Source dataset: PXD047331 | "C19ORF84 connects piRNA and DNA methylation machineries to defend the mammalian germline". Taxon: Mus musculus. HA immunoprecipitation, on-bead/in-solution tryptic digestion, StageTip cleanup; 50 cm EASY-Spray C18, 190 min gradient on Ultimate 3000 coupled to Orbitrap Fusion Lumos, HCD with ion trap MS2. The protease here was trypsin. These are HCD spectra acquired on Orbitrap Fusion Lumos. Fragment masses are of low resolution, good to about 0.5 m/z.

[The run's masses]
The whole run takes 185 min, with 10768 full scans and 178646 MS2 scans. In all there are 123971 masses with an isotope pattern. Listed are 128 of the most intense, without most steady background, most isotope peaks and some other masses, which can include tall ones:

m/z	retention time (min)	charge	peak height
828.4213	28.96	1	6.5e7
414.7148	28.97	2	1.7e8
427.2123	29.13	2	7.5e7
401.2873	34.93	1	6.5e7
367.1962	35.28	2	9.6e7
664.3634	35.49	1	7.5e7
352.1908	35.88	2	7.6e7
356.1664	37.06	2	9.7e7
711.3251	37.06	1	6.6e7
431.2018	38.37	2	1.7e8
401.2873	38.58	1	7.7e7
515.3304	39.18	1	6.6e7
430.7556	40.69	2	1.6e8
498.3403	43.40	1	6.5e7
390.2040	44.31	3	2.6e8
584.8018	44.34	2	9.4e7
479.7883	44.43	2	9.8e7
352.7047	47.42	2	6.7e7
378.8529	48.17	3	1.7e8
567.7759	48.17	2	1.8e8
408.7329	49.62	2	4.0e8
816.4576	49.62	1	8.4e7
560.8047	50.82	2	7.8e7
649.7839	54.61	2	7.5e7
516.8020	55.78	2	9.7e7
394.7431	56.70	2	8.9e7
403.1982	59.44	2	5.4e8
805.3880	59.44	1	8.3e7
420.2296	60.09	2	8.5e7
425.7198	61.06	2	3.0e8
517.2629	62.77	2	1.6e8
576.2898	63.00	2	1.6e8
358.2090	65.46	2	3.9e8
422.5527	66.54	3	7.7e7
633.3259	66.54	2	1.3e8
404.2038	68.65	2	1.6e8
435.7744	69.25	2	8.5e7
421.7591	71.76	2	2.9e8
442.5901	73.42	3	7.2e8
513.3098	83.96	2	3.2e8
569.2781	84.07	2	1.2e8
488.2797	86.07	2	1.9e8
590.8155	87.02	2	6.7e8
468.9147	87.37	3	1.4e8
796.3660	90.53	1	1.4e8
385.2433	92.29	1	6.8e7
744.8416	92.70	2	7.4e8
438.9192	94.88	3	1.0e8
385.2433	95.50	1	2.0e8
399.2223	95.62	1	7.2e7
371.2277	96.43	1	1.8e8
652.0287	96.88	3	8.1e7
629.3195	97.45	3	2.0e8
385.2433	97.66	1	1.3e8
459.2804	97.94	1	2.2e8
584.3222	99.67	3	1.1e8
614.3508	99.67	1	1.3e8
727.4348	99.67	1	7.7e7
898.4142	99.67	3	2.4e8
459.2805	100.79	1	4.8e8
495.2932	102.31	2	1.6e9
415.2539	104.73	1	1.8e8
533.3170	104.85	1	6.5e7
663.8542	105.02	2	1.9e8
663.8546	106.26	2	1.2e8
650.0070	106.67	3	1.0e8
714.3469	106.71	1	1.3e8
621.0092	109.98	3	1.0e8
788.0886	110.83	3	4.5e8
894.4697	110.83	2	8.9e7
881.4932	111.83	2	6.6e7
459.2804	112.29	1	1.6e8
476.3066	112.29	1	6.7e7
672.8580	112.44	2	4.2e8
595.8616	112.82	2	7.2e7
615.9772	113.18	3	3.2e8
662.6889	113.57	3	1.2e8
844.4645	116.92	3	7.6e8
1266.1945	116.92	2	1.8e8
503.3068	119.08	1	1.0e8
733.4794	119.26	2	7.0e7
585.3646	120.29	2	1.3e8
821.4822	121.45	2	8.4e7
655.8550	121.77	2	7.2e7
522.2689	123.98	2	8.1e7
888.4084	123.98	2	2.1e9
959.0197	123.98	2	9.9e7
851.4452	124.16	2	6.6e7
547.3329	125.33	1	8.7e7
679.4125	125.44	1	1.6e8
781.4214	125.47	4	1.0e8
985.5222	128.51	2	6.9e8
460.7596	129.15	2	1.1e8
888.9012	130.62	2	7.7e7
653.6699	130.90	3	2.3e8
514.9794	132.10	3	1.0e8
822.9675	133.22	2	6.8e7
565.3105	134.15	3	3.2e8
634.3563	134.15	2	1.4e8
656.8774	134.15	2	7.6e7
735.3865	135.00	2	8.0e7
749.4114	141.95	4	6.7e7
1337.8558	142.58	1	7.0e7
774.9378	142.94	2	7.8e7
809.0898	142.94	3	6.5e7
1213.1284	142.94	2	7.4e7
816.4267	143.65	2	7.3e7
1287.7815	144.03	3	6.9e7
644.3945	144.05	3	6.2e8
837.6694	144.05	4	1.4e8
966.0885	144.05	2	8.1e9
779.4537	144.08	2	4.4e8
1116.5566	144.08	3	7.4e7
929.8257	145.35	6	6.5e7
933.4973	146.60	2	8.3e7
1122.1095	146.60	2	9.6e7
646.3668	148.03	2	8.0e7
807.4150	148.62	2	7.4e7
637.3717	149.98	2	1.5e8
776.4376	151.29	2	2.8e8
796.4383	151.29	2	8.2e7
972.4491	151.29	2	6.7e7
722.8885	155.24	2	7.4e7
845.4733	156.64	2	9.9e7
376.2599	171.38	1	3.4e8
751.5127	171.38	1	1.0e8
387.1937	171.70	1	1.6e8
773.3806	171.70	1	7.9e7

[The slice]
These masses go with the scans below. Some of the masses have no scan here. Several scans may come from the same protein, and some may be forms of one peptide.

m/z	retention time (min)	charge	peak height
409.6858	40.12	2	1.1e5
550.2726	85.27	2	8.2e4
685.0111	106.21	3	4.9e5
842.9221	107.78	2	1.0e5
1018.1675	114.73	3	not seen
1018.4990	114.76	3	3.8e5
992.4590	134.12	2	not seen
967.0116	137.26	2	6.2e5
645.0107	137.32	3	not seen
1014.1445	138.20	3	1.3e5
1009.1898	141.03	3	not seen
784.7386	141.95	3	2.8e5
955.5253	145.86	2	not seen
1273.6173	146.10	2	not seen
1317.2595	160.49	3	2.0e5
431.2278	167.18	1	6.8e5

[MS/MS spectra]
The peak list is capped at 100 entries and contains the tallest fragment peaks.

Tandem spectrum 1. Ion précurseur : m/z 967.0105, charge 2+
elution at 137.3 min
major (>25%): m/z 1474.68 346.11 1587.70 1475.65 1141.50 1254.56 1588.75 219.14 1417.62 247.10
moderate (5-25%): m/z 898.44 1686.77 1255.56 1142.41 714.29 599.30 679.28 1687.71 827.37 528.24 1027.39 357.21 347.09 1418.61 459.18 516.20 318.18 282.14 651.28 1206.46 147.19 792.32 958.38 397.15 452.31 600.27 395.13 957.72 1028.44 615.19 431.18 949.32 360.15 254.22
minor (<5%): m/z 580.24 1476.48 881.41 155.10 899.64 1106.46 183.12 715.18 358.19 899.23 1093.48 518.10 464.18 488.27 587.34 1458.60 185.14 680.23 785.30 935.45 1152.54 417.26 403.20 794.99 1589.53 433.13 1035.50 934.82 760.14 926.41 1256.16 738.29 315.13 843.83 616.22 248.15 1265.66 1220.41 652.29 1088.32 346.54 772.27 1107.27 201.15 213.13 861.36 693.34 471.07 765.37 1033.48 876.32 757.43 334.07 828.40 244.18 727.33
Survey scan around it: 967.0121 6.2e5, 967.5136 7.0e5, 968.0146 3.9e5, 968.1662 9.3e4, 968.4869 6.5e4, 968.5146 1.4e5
Likeliest peptide: M[Oxidation]VVLGYINEAIDAGNPLK
Confidence: 99%
Not ruled out: -
Protein: Ras GTPase-activating-like protein IQGAP2 (Iqgap2, Q3UQ44)
Fragment annotation:
m/z 147.19: y1
m/z 357.21: y3
m/z 471.07: y4
m/z 528.24: y5
m/z 599.30: y6
m/z 714.29: y7
m/z 827.37: y8
m/z 898.44: y9
m/z 1027.39: y10
m/z 1141.50: y11
m/z 1254.56: y12
m/z 1417.62: y13
m/z 1474.68: y14
m/z 1587.70: y15
m/z 1686.77: y16
m/z 843.83: y16 2+
m/z 247.10: b2
m/z 346.11: b3
m/z 459.18: b4
m/z 516.20: b5
m/z 679.28: b6
m/z 792.32: b7
m/z 1035.50: b9
m/z 1106.46: b10
m/z 881.41: y9-NH3
m/z 219.14: a2
m/z 318.18: a3
m/z 431.18: a4
m/z 488.27: a5
m/z 651.28: a6
m/z 358.19: y3 isotope
m/z 600.27: y6 isotope
m/z 680.23: b6 isotope
m/z 715.18: y7 isotope
m/z 828.40: y8 isotope
m/z 1028.44: y10 isotope
m/z 1107.27: b10 isotope
m/z 1142.41: y11 isotope
m/z 1255.56: y12 isotope
m/z 1418.61: y13 isotope
m/z 1475.65: y14 isotope
m/z 1588.75: y15 isotope
m/z 1687.71: y16 isotope

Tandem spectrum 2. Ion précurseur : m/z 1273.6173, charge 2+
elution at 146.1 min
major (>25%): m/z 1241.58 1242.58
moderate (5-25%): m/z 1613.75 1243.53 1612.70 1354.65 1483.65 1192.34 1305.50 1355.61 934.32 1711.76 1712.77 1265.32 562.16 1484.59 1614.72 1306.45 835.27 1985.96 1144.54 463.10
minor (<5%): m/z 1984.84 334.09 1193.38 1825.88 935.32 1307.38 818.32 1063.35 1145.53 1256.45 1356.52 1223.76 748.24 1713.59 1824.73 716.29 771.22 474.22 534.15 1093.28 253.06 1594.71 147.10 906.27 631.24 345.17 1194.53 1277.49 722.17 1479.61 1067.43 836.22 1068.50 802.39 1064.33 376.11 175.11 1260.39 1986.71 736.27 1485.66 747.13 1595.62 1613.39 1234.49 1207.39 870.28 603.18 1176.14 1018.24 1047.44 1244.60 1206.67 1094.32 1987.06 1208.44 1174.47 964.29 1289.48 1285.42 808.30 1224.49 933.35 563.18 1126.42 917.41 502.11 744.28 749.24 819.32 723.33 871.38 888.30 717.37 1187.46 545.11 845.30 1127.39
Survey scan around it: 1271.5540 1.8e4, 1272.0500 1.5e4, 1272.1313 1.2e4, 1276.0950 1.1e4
Likeliest peptide: WM[Oxidation]EVC[Carbamidomethyl]LVEELPPTTELEEGLR
Confidence: 99%
Not ruled out: -
Protein: Ras GTPase-activating-like protein IQGAP2 (Iqgap2, Q3UQ44)
Fragment annotation:
m/z 175.11: y1
m/z 345.17: y3
m/z 474.22: y4
m/z 603.18: y5
m/z 716.29: y6
m/z 1047.44: y9
m/z 1144.54: y10
m/z 1241.58: y11
m/z 1354.65: y12
m/z 1483.65: y13
m/z 1612.70: y14
m/z 1711.76: y15
m/z 1984.84: y17
m/z 334.09: b2
m/z 463.10: b3
m/z 562.16: b4
m/z 722.17: b5
m/z 835.27: b6
m/z 934.32: b7
m/z 1063.35: b8
m/z 1192.34: b9
m/z 1305.50: b10
m/z 1594.71: y14-H2O
m/z 534.15: a4
m/z 906.27: a7
m/z 1277.49: a10
m/z 563.18: b4 isotope
m/z 717.37: y6 isotope
m/z 836.22: b6 isotope
m/z 935.32: b7 isotope
m/z 1064.33: b8 isotope
m/z 1145.53: y10 isotope
m/z 1193.38: b9 isotope
m/z 1242.58: y11 isotope
m/z 1306.45: b10 isotope
m/z 1355.61: y12 isotope
m/z 1484.59: y13 isotope
m/z 1712.77: y15 isotope
m/z 1985.96: y17 isotope

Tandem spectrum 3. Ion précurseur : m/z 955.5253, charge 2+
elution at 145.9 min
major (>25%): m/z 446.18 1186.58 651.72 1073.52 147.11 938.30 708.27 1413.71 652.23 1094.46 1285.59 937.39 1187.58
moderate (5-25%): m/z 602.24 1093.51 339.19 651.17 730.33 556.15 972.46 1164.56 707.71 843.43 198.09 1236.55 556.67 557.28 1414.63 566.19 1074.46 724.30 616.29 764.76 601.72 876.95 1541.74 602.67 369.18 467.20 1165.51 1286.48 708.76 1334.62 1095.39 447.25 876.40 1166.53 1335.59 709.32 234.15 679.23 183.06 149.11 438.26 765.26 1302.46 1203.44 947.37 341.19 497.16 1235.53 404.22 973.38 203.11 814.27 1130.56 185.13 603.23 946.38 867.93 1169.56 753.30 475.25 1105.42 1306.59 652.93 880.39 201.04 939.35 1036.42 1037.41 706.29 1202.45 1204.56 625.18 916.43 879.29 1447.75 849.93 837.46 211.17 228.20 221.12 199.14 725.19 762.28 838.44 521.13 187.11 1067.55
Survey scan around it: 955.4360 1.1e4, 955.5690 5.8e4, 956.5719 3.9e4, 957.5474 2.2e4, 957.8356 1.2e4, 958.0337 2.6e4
Likeliest peptide: ASPLQQVLTELNGIPSSR
Confidence: 99%
Not ruled out: -
Protein: Ribosomal oxygenase 1 (Riox1, Q9JJF3)
Fragment annotation:
m/z 446.18: y4
m/z 616.29: y6
m/z 730.33: y7
m/z 843.43: y8
m/z 972.46: y9
m/z 1073.52: y10
m/z 1186.58: y11
m/z 1285.59: y12
m/z 1413.71: y13
m/z 1541.74: y14
m/z 876.40: y16 2+
m/z 369.18: b4
m/z 497.16: b5
m/z 625.18: b6
m/z 724.30: b7
m/z 837.46: b8
m/z 938.30: b9
m/z 1067.55: b10
m/z 1169.56: y11-NH3
m/z 762.28: y14-H2O 2+
m/z 706.29: b7-H2O
m/z 1334.62: b13-NH3
m/z 1447.75: b14-NH3
m/z 228.20: a3
m/z 341.19: a4
m/z 946.38: precursor-H2O 2+
m/z 447.25: y4 isotope
m/z 725.19: b7 isotope
m/z 939.35: b9 isotope
m/z 973.38: y9 isotope
m/z 1074.46: y10 isotope
m/z 1187.58: y11 isotope
m/z 1286.48: y12 isotope
m/z 1335.59: b13-NH3 isotope
m/z 1414.63: y13 isotope

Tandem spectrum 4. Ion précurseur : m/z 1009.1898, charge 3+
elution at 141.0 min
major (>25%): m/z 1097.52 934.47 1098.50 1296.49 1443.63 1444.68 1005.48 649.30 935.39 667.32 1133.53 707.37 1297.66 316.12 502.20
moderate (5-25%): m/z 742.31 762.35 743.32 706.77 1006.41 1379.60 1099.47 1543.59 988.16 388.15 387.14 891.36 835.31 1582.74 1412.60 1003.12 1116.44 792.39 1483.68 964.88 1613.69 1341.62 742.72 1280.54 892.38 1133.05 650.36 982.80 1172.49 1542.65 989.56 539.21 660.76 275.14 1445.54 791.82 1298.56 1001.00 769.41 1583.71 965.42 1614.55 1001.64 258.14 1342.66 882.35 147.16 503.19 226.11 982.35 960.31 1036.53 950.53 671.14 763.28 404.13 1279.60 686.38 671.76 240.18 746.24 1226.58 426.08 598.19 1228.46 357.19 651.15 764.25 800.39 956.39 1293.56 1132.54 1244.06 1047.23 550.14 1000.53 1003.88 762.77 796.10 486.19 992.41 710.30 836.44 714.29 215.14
Likeliest peptide: KPEAQLPAVYPFAAVM[Oxidation]YQNELFNLQK
Confidence: 99%
Not ruled out: -
Protein: Ras GTPase-activating-like protein IQGAP2 (Iqgap2, Q3UQ44)
Fragment annotation:
m/z 147.16: y1
m/z 275.14: y2
m/z 388.15: y3
m/z 502.20: y4
m/z 649.30: y5
m/z 762.35: y6
m/z 891.36: y7
m/z 1005.48: y8
m/z 1133.53: y9
m/z 1296.49: y10
m/z 1443.63: y11
m/z 1542.65: y12
m/z 1613.69: y13
m/z 964.88: y16 2+
m/z 226.11: b2
m/z 426.08: b4
m/z 667.32: b6
m/z 835.31: b8
m/z 934.47: b9
m/z 1097.52: b10
m/z 1341.62: b12
m/z 1412.60: b13
m/z 707.37: b13 2+
m/z 1483.68: b14
m/z 742.31: b14 2+
m/z 1582.74: b15
m/z 792.39: b15 2+
m/z 1132.54: b20 2+
m/z 1279.60: y10-NH3
m/z 503.19: y4 isotope
m/z 650.36: y5 isotope
m/z 836.44: b8 isotope
m/z 935.39: b9 isotope
m/z 1006.41: y8 isotope
m/z 1098.50: b10 isotope
m/z 1297.66: y10 isotope
m/z 1342.66: b12 isotope
m/z 1444.68: y11 isotope
m/z 1583.71: b15 isotope
m/z 1614.55: y13 isotope

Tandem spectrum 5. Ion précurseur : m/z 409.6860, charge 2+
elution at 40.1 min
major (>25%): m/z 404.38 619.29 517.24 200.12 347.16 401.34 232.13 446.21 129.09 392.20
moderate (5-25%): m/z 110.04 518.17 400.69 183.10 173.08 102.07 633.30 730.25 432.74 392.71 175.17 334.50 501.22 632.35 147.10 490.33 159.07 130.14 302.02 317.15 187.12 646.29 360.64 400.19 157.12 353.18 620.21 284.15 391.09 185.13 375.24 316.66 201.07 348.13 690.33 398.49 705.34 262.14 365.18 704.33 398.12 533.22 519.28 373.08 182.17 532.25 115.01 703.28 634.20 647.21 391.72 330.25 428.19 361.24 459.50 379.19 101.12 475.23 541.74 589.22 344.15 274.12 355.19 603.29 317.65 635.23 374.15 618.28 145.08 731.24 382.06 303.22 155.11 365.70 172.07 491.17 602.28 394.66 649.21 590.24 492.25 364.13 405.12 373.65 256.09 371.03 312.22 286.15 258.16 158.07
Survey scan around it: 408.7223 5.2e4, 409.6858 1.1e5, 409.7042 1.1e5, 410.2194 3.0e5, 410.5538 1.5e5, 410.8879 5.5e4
Likeliest peptide: DGEAVDGR
Confidence: 99%
Not ruled out: -
Protein: Ras GTPase-activating-like protein IQGAP2 (Iqgap2, Q3UQ44)
Fragment annotation:
m/z 175.17: y1
m/z 232.13: y2
m/z 347.16: y3
m/z 446.21: y4
m/z 517.24: y5
m/z 646.29: y6
m/z 703.28: y7
m/z 173.08: b2
m/z 302.02: b3
m/z 373.08: b4
m/z 157.12: y1-H2O
m/z 428.19: y4-H2O
m/z 155.11: b2-H2O
m/z 284.15: b3-H2O
m/z 355.19: b4-H2O
m/z 145.08: a2
m/z 274.12: a3
m/z 400.69: precursor-H2O 2+
m/z 518.17: y5 isotope

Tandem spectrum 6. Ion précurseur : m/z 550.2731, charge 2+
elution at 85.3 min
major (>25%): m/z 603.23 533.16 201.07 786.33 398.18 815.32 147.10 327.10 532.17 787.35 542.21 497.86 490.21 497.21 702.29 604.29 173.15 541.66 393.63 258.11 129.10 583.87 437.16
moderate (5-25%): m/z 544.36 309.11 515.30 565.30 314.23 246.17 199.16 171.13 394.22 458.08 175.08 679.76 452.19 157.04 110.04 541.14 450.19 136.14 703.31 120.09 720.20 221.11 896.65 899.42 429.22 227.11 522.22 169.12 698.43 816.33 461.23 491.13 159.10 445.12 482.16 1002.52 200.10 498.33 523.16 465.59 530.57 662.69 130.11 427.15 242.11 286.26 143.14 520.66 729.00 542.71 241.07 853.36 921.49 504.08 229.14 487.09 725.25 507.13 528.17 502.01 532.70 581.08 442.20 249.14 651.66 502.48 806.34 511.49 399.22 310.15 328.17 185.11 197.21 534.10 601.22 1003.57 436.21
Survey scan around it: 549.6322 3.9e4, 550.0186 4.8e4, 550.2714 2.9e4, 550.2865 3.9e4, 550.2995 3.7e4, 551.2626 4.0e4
Likeliest peptide: [Gln->pyro-Glu]-QSQAVIEDAR
Confidence: 99%
Not ruled out: -
Protein: Ras GTPase-activating-like protein IQGAP2 (Iqgap2, Q3UQ44)
Fragment annotation:
m/z 175.08: y1
m/z 246.17: y2
m/z 490.21: y4
m/z 603.23: y5
m/z 702.29: y6
m/z 199.16: b2
m/z 327.10: b3
m/z 398.18: b4
m/z 497.21: b5
m/z 157.04: y1-H2O
m/z 229.14: y2-NH3
m/z 309.11: b3-H2O
m/z 171.13: a2
m/z 542.21: precursor-NH3 2+
m/z 399.22: b4 isotope
m/z 604.29: y5 isotope
m/z 703.31: y6 isotope

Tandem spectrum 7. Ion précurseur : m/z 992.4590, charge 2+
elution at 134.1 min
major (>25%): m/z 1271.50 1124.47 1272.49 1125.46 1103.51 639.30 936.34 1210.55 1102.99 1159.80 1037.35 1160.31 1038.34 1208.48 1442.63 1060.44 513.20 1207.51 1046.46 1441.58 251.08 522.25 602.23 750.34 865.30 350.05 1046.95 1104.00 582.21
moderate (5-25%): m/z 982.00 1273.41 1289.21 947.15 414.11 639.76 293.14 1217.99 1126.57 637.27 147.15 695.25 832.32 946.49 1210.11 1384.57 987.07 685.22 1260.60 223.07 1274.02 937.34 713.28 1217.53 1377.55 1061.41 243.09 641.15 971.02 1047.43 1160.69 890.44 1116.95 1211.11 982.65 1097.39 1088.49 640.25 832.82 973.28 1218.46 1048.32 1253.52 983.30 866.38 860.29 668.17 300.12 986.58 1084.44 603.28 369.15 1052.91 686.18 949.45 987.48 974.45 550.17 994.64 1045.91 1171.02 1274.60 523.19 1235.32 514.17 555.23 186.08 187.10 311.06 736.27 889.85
Likeliest peptide: SYYEGLFSTADLDSM[Oxidation]LR
Confidence: 99%
Not ruled out: -
Protein: Ribosomal oxygenase 1 (Riox1, Q9JJF3)
Fragment annotation:
m/z 522.25: y4
m/z 637.27: y5
m/z 750.34: y6
m/z 865.30: y7
m/z 936.34: y8
m/z 1037.35: y9
m/z 1124.47: y10
m/z 1271.50: y11
m/z 1384.57: y12
m/z 1441.58: y13
m/z 251.08: b2
m/z 414.11: b3
m/z 713.28: b6
m/z 860.29: b7
m/z 1253.52: y11-H2O
m/z 582.21: b5-H2O
m/z 695.25: b6-H2O
m/z 223.07: a2
m/z 685.22: a6
m/z 832.32: a7
m/z 983.30: precursor-H2O 2+
m/z 523.19: y4 isotope
m/z 866.38: y7 isotope
m/z 937.34: y8 isotope
m/z 1125.46: y10 isotope
m/z 1272.49: y11 isotope
m/z 1442.63: y13 isotope

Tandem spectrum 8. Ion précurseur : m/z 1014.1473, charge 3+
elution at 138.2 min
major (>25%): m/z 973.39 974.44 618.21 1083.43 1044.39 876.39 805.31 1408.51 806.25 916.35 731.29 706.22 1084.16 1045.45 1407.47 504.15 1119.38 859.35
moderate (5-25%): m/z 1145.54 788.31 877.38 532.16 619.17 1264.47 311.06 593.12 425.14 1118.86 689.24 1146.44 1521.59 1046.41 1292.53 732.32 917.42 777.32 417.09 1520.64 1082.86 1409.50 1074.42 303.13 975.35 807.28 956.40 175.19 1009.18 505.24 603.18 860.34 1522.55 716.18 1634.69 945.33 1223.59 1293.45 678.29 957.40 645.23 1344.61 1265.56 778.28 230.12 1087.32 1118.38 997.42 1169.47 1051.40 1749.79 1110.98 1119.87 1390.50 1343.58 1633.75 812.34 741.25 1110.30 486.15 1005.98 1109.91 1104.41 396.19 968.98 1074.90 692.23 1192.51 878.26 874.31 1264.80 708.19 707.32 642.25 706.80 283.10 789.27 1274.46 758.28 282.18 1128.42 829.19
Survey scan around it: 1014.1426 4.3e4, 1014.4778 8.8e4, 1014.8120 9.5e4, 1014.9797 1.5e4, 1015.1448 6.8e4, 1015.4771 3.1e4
Likeliest peptide: YM[Oxidation]NPAIVAPDGFDIIDM[Oxidation]TAGGQINSNQR
Confidence: 99%
Not ruled out: -
Protein: Ras GTPase-activating-like protein IQGAP2 (Iqgap2, Q3UQ44)
Fragment annotation:
m/z 303.13: y2
m/z 417.09: y3
m/z 504.15: y4
m/z 618.21: y5
m/z 731.29: y6
m/z 859.35: y7
m/z 916.35: y8
m/z 1044.39: y10
m/z 1083.43: y20 2+
m/z 1118.38: y21 2+
m/z 311.06: b2
m/z 425.14: b3
m/z 593.12: b5
m/z 706.22: b6
m/z 805.31: b7
m/z 876.39: b8
m/z 486.15: y4-H2O
m/z 689.24: b6-NH3
m/z 788.31: b7-NH3
m/z 283.10: a2
m/z 678.29: a6
m/z 777.32: a7
m/z 1264.47: a12
m/z 956.40: b9-NH3 or y9-NH3
m/z 973.39: y9 or b9
m/z 1145.54: y11 or b11
m/z 1292.53: y12 or b12
m/z 1390.50: b13-NH3 or y13-NH3
m/z 1407.47: y13 or b13
m/z 1520.64: y14 or b14
m/z 1633.75: y15 or b15
m/z 505.24: y4 isotope
m/z 619.17: y5 isotope
m/z 732.32: y6 isotope
m/z 789.27: b7-NH3 isotope
m/z 860.34: y7 isotope
m/z 877.38: b8 isotope
m/z 917.42: y8 isotope
m/z 1045.45: y10 isotope

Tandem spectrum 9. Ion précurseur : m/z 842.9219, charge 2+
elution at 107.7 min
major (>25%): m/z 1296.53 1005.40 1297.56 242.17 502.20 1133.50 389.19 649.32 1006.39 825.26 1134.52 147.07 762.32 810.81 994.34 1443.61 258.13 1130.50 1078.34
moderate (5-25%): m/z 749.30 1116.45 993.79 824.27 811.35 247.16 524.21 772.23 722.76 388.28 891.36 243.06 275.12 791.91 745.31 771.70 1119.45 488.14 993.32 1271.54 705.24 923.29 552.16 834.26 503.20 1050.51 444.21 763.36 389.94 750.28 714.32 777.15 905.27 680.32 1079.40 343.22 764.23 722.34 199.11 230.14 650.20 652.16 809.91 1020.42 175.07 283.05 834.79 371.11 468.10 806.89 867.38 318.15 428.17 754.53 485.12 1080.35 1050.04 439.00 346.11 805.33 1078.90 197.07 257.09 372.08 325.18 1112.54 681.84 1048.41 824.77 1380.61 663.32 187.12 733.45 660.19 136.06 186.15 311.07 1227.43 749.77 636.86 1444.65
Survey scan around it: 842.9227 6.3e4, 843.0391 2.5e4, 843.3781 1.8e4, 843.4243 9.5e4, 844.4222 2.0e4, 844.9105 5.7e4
Relative to scan 4, this peptide measures about 1340.72 Da lighter. Recurring here: that scan's y4, y5, y6, y7, y8, y9, y10 and y11. Shifted by that mass: that scan's b15 to 242.17 (b3 here).
Likeliest peptide: AAVM[Oxidation]YQNELFNLQK
Confidence: 99%
Not ruled out: -
Protein: Ras GTPase-activating-like protein IQGAP2 (Iqgap2, Q3UQ44)
Fragment annotation:
m/z 147.07: y1
m/z 275.12: y2
m/z 388.28: y3
m/z 502.20: y4
m/z 649.32: y5
m/z 762.32: y6
m/z 891.36: y7
m/z 1005.40: y8
m/z 1133.50: y9
m/z 1296.53: y10
m/z 1443.61: y11
m/z 722.34: y11 2+
m/z 242.17: b3
m/z 389.19: b4
m/z 552.16: b5
m/z 680.32: b6
m/z 923.29: b8
m/z 257.09: y2-H2O
m/z 745.31: y6-NH3
m/z 1116.45: y9-NH3
m/z 905.27: b8-H2O
m/z 524.21: a5
m/z 652.16: a6
m/z 371.11: b4-H2O or y3-NH3
m/z 136.06: Y immonium
m/z 650.20: y5 isotope
m/z 763.36: y6 isotope
m/z 1006.39: y8 isotope
m/z 1134.52: y9 isotope
m/z 1444.65: y11 isotope

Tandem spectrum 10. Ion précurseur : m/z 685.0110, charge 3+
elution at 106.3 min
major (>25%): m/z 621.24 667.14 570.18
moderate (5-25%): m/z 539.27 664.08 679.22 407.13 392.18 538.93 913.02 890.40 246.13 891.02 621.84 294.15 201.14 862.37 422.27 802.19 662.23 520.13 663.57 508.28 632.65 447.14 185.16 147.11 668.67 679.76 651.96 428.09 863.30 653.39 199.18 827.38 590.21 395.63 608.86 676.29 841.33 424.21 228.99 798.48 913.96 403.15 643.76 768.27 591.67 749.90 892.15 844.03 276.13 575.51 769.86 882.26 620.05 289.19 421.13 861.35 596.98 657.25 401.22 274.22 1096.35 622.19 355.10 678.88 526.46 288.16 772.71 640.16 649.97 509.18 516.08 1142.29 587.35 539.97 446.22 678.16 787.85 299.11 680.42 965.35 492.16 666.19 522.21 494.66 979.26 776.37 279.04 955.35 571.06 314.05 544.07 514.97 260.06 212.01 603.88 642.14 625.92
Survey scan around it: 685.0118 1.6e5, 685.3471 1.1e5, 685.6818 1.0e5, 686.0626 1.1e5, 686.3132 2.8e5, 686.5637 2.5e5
Likeliest peptide: C[Carbamidomethyl]LEIHPQQADAM[Oxidation]ELLLR
Confidence: 98%
Not ruled out: -
Protein: Ribosomal oxygenase 1 (Riox1, Q9JJF3)
Fragment annotation:
m/z 288.16: y2
m/z 401.22: y3
m/z 201.14: y3 2+
m/z 890.40: y15 2+
m/z 274.22: b2
m/z 403.15: b3
m/z 653.39: b5
m/z 539.27: b9 2+
m/z 596.98: b10 2+
m/z 632.65: b11 2+
m/z 246.13: a2
m/z 679.22: precursor-H2O 3+

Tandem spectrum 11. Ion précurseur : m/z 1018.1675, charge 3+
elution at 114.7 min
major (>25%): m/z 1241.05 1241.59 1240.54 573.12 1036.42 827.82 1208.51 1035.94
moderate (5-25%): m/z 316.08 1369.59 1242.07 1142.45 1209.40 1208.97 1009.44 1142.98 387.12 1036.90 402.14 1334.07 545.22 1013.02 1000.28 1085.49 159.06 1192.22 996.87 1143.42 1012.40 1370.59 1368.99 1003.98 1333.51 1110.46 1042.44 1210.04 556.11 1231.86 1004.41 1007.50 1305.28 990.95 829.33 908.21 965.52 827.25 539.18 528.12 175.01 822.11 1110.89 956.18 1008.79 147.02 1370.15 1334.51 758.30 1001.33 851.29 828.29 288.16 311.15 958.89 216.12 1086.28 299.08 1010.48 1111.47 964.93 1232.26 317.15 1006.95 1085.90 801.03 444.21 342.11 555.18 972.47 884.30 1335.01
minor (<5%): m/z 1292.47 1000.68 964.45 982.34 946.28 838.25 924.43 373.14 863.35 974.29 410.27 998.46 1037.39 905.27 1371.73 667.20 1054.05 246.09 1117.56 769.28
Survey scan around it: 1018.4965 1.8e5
Likeliest peptide: WEAGEPVNVGAQLTTETQVHM[Oxidation]LQDGVAR
Confidence: 99%
Not ruled out: -
Protein: Ribosomal oxygenase 1 (Riox1, Q9JJF3)
Fragment annotation:
m/z 175.01: y1
m/z 246.09: y2
m/z 402.14: y4
m/z 758.30: y7
m/z 905.27: y8
m/z 1042.44: y9
m/z 801.03: y14 2+
m/z 1007.50: y18 2+
m/z 1036.42: y19 2+
m/z 1085.49: y20 2+
m/z 1142.45: y21 2+
m/z 1192.22: y22 2+
m/z 1241.05: y23 2+
m/z 1305.28: y24 2+
m/z 1334.07: y25 2+
m/z 1369.59: y26 2+
m/z 316.08: b2
m/z 387.12: b3
m/z 444.21: b4
m/z 573.12: b5
m/z 769.28: b7
m/z 982.34: b9
m/z 1110.46: b11
m/z 555.18: b5-H2O
m/z 964.45: b9-H2O
m/z 996.87: b19-H2O 2+
m/z 288.16: a2
m/z 545.22: a5
m/z 1012.40: precursor-H2O 3+
m/z 159.06: W immonium

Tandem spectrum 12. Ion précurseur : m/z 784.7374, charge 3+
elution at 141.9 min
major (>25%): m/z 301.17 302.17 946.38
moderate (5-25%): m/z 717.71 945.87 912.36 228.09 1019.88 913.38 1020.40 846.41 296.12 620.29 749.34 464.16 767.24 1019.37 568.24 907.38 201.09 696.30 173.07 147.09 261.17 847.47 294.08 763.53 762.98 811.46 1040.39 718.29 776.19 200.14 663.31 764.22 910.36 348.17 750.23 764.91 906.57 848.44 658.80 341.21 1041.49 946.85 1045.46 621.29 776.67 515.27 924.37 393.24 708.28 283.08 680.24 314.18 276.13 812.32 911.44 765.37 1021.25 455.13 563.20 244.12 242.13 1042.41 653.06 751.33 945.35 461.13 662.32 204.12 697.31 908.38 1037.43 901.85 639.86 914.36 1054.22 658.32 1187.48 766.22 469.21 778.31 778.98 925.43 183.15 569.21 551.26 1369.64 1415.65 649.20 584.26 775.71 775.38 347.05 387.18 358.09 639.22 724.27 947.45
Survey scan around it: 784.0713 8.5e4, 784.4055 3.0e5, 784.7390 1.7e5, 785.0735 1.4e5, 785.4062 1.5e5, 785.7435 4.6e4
Likeliest peptide: VQLNIQDLLQM[Oxidation]QYEGVAVM[Oxidation]K
Confidence: 99%
Not ruled out: -
Protein: Ras GTPase-activating-like protein IQGAP2 (Iqgap2, Q3UQ44)
Fragment annotation:
m/z 147.09: y1
m/z 294.08: y2
m/z 393.24: y3
m/z 464.16: y4
m/z 563.20: y5
m/z 620.29: y6
m/z 749.34: y7
m/z 912.36: y8
m/z 1040.39: y9
m/z 1187.48: y10
m/z 658.80: y11 2+
m/z 228.09: b2
m/z 341.21: b3
m/z 455.13: b4
m/z 568.24: b5
m/z 696.30: b6
m/z 811.46: b7
m/z 924.37: b8
m/z 1037.43: b9
m/z 649.20: y11-H2O 2+
m/z 551.26: b5-NH3
m/z 907.38: b8-NH3
m/z 200.14: a2
m/z 569.21: b5 isotope
m/z 697.31: b6 isotope
m/z 750.23: y7 isotope
m/z 812.32: b7 isotope
m/z 908.38: b8-NH3 isotope
m/z 925.43: b8 isotope
m/z 1041.49: y9 isotope

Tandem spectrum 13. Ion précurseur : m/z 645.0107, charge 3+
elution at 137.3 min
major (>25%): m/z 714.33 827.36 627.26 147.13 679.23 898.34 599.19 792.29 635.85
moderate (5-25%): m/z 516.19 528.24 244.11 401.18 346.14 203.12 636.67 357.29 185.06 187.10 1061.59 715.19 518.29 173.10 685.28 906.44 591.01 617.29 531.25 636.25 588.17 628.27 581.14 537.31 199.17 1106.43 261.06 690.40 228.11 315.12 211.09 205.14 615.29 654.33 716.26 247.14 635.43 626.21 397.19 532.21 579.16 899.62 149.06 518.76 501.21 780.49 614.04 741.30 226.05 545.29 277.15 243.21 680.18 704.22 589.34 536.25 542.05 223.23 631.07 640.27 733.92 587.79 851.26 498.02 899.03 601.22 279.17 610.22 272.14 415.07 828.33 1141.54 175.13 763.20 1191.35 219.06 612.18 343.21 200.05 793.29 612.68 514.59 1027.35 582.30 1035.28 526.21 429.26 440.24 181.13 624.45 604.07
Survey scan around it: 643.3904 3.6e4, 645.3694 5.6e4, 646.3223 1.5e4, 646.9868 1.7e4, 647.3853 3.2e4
Same neutral mass as scan 1, at another charge and at about the same time. Recurring here: that scan's b10, y1, y5, y6, y7, y8, y9 and y11.
Likeliest peptide: M[Oxidation]VVLGYINEAIDAGNPLK
Confidence: 98%
Not ruled out: -
Protein: Ras GTPase-activating-like protein IQGAP2 (Iqgap2, Q3UQ44)
Fragment annotation:
m/z 147.13: y1
m/z 528.24: y5
m/z 599.19: y6
m/z 714.33: y7
m/z 827.36: y8
m/z 898.34: y9
m/z 1141.54: y11
m/z 346.14: b3
m/z 516.19: b5
m/z 679.23: b6
m/z 792.29: b7
m/z 906.44: b8
m/z 518.29: b9 2+
m/z 1106.43: b10
m/z 610.22: b11 2+
m/z 219.06: a2
m/z 680.18: b6 isotope
m/z 715.19: y7 isotope
m/z 793.29: b7 isotope
m/z 828.33: y8 isotope

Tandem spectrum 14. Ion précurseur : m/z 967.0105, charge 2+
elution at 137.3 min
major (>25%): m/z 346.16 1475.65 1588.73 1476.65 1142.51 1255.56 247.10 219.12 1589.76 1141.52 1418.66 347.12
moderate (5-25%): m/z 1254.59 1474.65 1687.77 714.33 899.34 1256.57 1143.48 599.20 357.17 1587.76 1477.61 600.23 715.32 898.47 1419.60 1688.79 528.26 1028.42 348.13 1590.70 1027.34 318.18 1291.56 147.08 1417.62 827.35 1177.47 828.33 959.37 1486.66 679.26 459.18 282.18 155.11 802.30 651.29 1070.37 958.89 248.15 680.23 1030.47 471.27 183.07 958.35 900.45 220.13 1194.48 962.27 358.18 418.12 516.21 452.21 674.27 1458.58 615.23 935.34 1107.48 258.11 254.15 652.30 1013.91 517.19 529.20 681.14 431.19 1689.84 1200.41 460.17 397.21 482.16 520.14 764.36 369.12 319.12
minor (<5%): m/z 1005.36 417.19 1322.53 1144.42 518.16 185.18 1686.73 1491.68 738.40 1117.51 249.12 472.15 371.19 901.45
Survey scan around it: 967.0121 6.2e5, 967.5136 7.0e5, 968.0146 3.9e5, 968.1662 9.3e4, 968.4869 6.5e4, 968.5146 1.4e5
Same precursor as scan 1 and at about the same time. Recurring here: that scan's y8, y9, y10, y11, y12, y13, y14 and y15.
Likeliest peptide: M[Oxidation]VVLGYINEAIDAGNPLK
Confidence: 99%
Not ruled out: -
Protein: Ras GTPase-activating-like protein IQGAP2 (Iqgap2, Q3UQ44)
Fragment annotation:
m/z 147.08: y1
m/z 357.17: y3
m/z 471.27: y4
m/z 528.26: y5
m/z 599.20: y6
m/z 714.33: y7
m/z 827.35: y8
m/z 898.47: y9
m/z 1027.34: y10
m/z 1141.52: y11
m/z 1254.59: y12
m/z 1417.62: y13
m/z 1474.65: y14
m/z 1587.76: y15
m/z 247.10: b2
m/z 346.16: b3
m/z 459.18: b4
m/z 516.21: b5
m/z 679.26: b6
m/z 219.12: a2
m/z 318.18: a3
m/z 431.19: a4
m/z 651.29: a6
m/z 764.36: a7
m/z 529.20: y5 isotope

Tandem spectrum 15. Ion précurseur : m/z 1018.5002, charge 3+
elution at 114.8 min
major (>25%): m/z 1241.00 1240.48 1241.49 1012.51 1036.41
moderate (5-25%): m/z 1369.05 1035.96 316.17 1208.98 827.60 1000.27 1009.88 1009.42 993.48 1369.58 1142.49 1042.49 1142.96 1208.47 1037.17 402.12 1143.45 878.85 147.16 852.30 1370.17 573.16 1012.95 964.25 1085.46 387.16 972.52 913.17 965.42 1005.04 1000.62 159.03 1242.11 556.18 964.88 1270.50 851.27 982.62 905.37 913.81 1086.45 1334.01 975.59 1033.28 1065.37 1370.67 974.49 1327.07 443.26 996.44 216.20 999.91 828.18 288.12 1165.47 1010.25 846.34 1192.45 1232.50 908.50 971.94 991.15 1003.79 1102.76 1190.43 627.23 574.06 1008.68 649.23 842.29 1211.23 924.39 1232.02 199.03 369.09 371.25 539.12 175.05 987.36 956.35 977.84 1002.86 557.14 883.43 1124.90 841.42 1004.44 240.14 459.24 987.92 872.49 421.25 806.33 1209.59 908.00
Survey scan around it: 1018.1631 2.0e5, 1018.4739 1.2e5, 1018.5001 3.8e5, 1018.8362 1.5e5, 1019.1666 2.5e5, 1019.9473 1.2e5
Likeliest peptide: WEAGEPVNVGAQLTTETQVHM[Oxidation]LQDGVAR selected as M+1
Confidence: 98%
Not ruled out: -
Protein: Ribosomal oxygenase 1 (Riox1, Q9JJF3)
Fragment annotation:
m/z 175.05: y1
m/z 402.12: y4
m/z 905.37: y8
m/z 1042.49: y9
m/z 851.27: y15 2+
m/z 908.00: y16 2+
m/z 971.94: y17 2+
m/z 1036.41: y19 2+
m/z 1085.46: y20 2+
m/z 1142.49: y21 2+
m/z 1241.00: y23 2+
m/z 827.60: y23 3+
m/z 1334.01: y25 2+
m/z 1369.05: y26 2+
m/z 316.17: b2
m/z 387.16: b3
m/z 573.16: b5
m/z 883.43: b8
m/z 982.62: b9
m/z 627.23: y6-H2O
m/z 369.09: b3-H2O
m/z 288.12: a2
m/z 1012.51: precursor-H2O 3+
m/z 159.03: W immonium
m/z 574.06: b5 isotope

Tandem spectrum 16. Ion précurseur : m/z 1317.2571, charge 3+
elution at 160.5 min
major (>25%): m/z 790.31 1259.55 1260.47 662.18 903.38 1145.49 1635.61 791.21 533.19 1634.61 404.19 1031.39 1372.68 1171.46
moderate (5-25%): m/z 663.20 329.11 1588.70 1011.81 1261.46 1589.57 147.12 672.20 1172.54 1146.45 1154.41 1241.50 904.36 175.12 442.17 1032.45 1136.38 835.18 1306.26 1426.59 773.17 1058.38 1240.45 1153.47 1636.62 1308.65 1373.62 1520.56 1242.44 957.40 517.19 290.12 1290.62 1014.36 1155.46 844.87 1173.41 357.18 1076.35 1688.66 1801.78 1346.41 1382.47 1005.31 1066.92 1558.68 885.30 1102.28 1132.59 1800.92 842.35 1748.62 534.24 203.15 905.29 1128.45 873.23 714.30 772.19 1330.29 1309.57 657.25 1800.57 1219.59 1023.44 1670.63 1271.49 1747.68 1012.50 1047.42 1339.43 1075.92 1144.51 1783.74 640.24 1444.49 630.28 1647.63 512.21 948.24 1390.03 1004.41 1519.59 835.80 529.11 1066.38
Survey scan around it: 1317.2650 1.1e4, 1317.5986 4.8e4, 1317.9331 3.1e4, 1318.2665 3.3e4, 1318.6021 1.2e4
Likeliest peptide: QEALSQGQDTLSWNEIQNC[Carbamidomethyl]IDM[Oxidation]INNQIQEENDR
Confidence: 99%
Not ruled out: -
Protein: Ras GTPase-activating-like protein IQGAP2 (Iqgap2, Q3UQ44)
Fragment annotation:
m/z 175.12: y1
m/z 290.12: y2
m/z 404.19: y3
m/z 533.19: y4
m/z 662.18: y5
m/z 790.31: y6
m/z 903.38: y7
m/z 1031.39: y8
m/z 1145.49: y9
m/z 1259.55: y10
m/z 1372.68: y11
m/z 1519.59: y12
m/z 1634.61: y13
m/z 1747.68: y14
m/z 1075.92: y17 2+
m/z 1390.03: y22 2+
m/z 329.11: b3
m/z 442.17: b4
m/z 529.11: b5
m/z 657.25: b6
m/z 714.30: b7
m/z 842.35: b8
m/z 957.40: b9
m/z 1058.38: b10
m/z 1171.46: b11
m/z 1558.68: b14
m/z 1800.92: b16
m/z 1102.28: b19 2+
m/z 1128.45: y9-NH3
m/z 1066.38: y17-H2O 2+
m/z 512.21: b5-NH3
m/z 640.24: b6-NH3
m/z 1153.47: b11-H2O
m/z 1240.45: b12-H2O
m/z 1426.59: b13-H2O
m/z 1635.61: b28-H2O 2+
m/z 1241.50: b12-NH3 or y10-H2O
m/z 1346.41: b23 2+ or y21 2+
m/z 534.24: y4 isotope
m/z 663.20: y5 isotope
m/z 791.21: y6 isotope
m/z 904.36: y7 isotope
m/z 1032.45: y8 isotope
m/z 1146.45: y9 isotope
m/z 1172.54: b11 isotope
m/z 1260.47: y10 isotope
m/z 1373.62: y11 isotope
m/z 1748.62: y14 isotope
m/z 1801.78: b16 isotope

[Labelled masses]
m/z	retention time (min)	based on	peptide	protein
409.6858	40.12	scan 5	DGEAVDGR	Iqgap2
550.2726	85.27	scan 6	[Gln->pyro-Glu]-QSQAVIEDAR	Iqgap2
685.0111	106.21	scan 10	C[Carbamidomethyl]LEIHPQQADAM[Oxidation]ELLLR	Riox1
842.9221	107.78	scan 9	AAVM[Oxidation]YQNELFNLQK	Iqgap2
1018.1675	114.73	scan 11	WEAGEPVNVGAQLTTETQVHM[Oxidation]LQDGVAR	Riox1
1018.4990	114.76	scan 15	WEAGEPVNVGAQLTTETQVHM[Oxidation]LQDGVAR selected as M+1	Riox1
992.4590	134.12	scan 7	SYYEGLFSTADLDSM[Oxidation]LR	Riox1
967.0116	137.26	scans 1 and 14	M[Oxidation]VVLGYINEAIDAGNPLK	Iqgap2
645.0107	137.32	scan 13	M[Oxidation]VVLGYINEAIDAGNPLK	Iqgap2
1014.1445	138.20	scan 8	YM[Oxidation]NPAIVAPDGFDIIDM[Oxidation]TAGGQINSNQR	Iqgap2
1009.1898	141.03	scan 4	KPEAQLPAVYPFAAVM[Oxidation]YQNELFNLQK	Iqgap2
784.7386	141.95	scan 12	VQLNIQDLLQM[Oxidation]QYEGVAVM[Oxidation]K	Iqgap2
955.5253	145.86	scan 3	ASPLQQVLTELNGIPSSR	Riox1
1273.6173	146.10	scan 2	WM[Oxidation]EVC[Carbamidomethyl]LVEELPPTTELEEGLR	Iqgap2
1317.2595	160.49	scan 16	QEALSQGQDTLSWNEIQNC[Carbamidomethyl]IDM[Oxidation]INNQIQEENDR	Iqgap2
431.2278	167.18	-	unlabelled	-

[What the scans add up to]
- Scans 1, 2, 4, 5, 6, 8, 9, 12, 13, 14 and 16: 9 peptides of Ras GTPase-activating-like protein IQGAP2 (Iqgap2, Q3UQ44). These scans cover residues 50-70, 328-353, 421-471, 1108-1135, 1290-1297, 1355-1364 and 1533-1552 of its 1575 residues.
- Scans 3, 7, 10, 11 and 15: 4 peptides of Ribosomal oxygenase 1 (Riox1, Q9JJF3). These scans cover residues 144-161, 198-214, 492-519 and 546-562 of its 603 residues.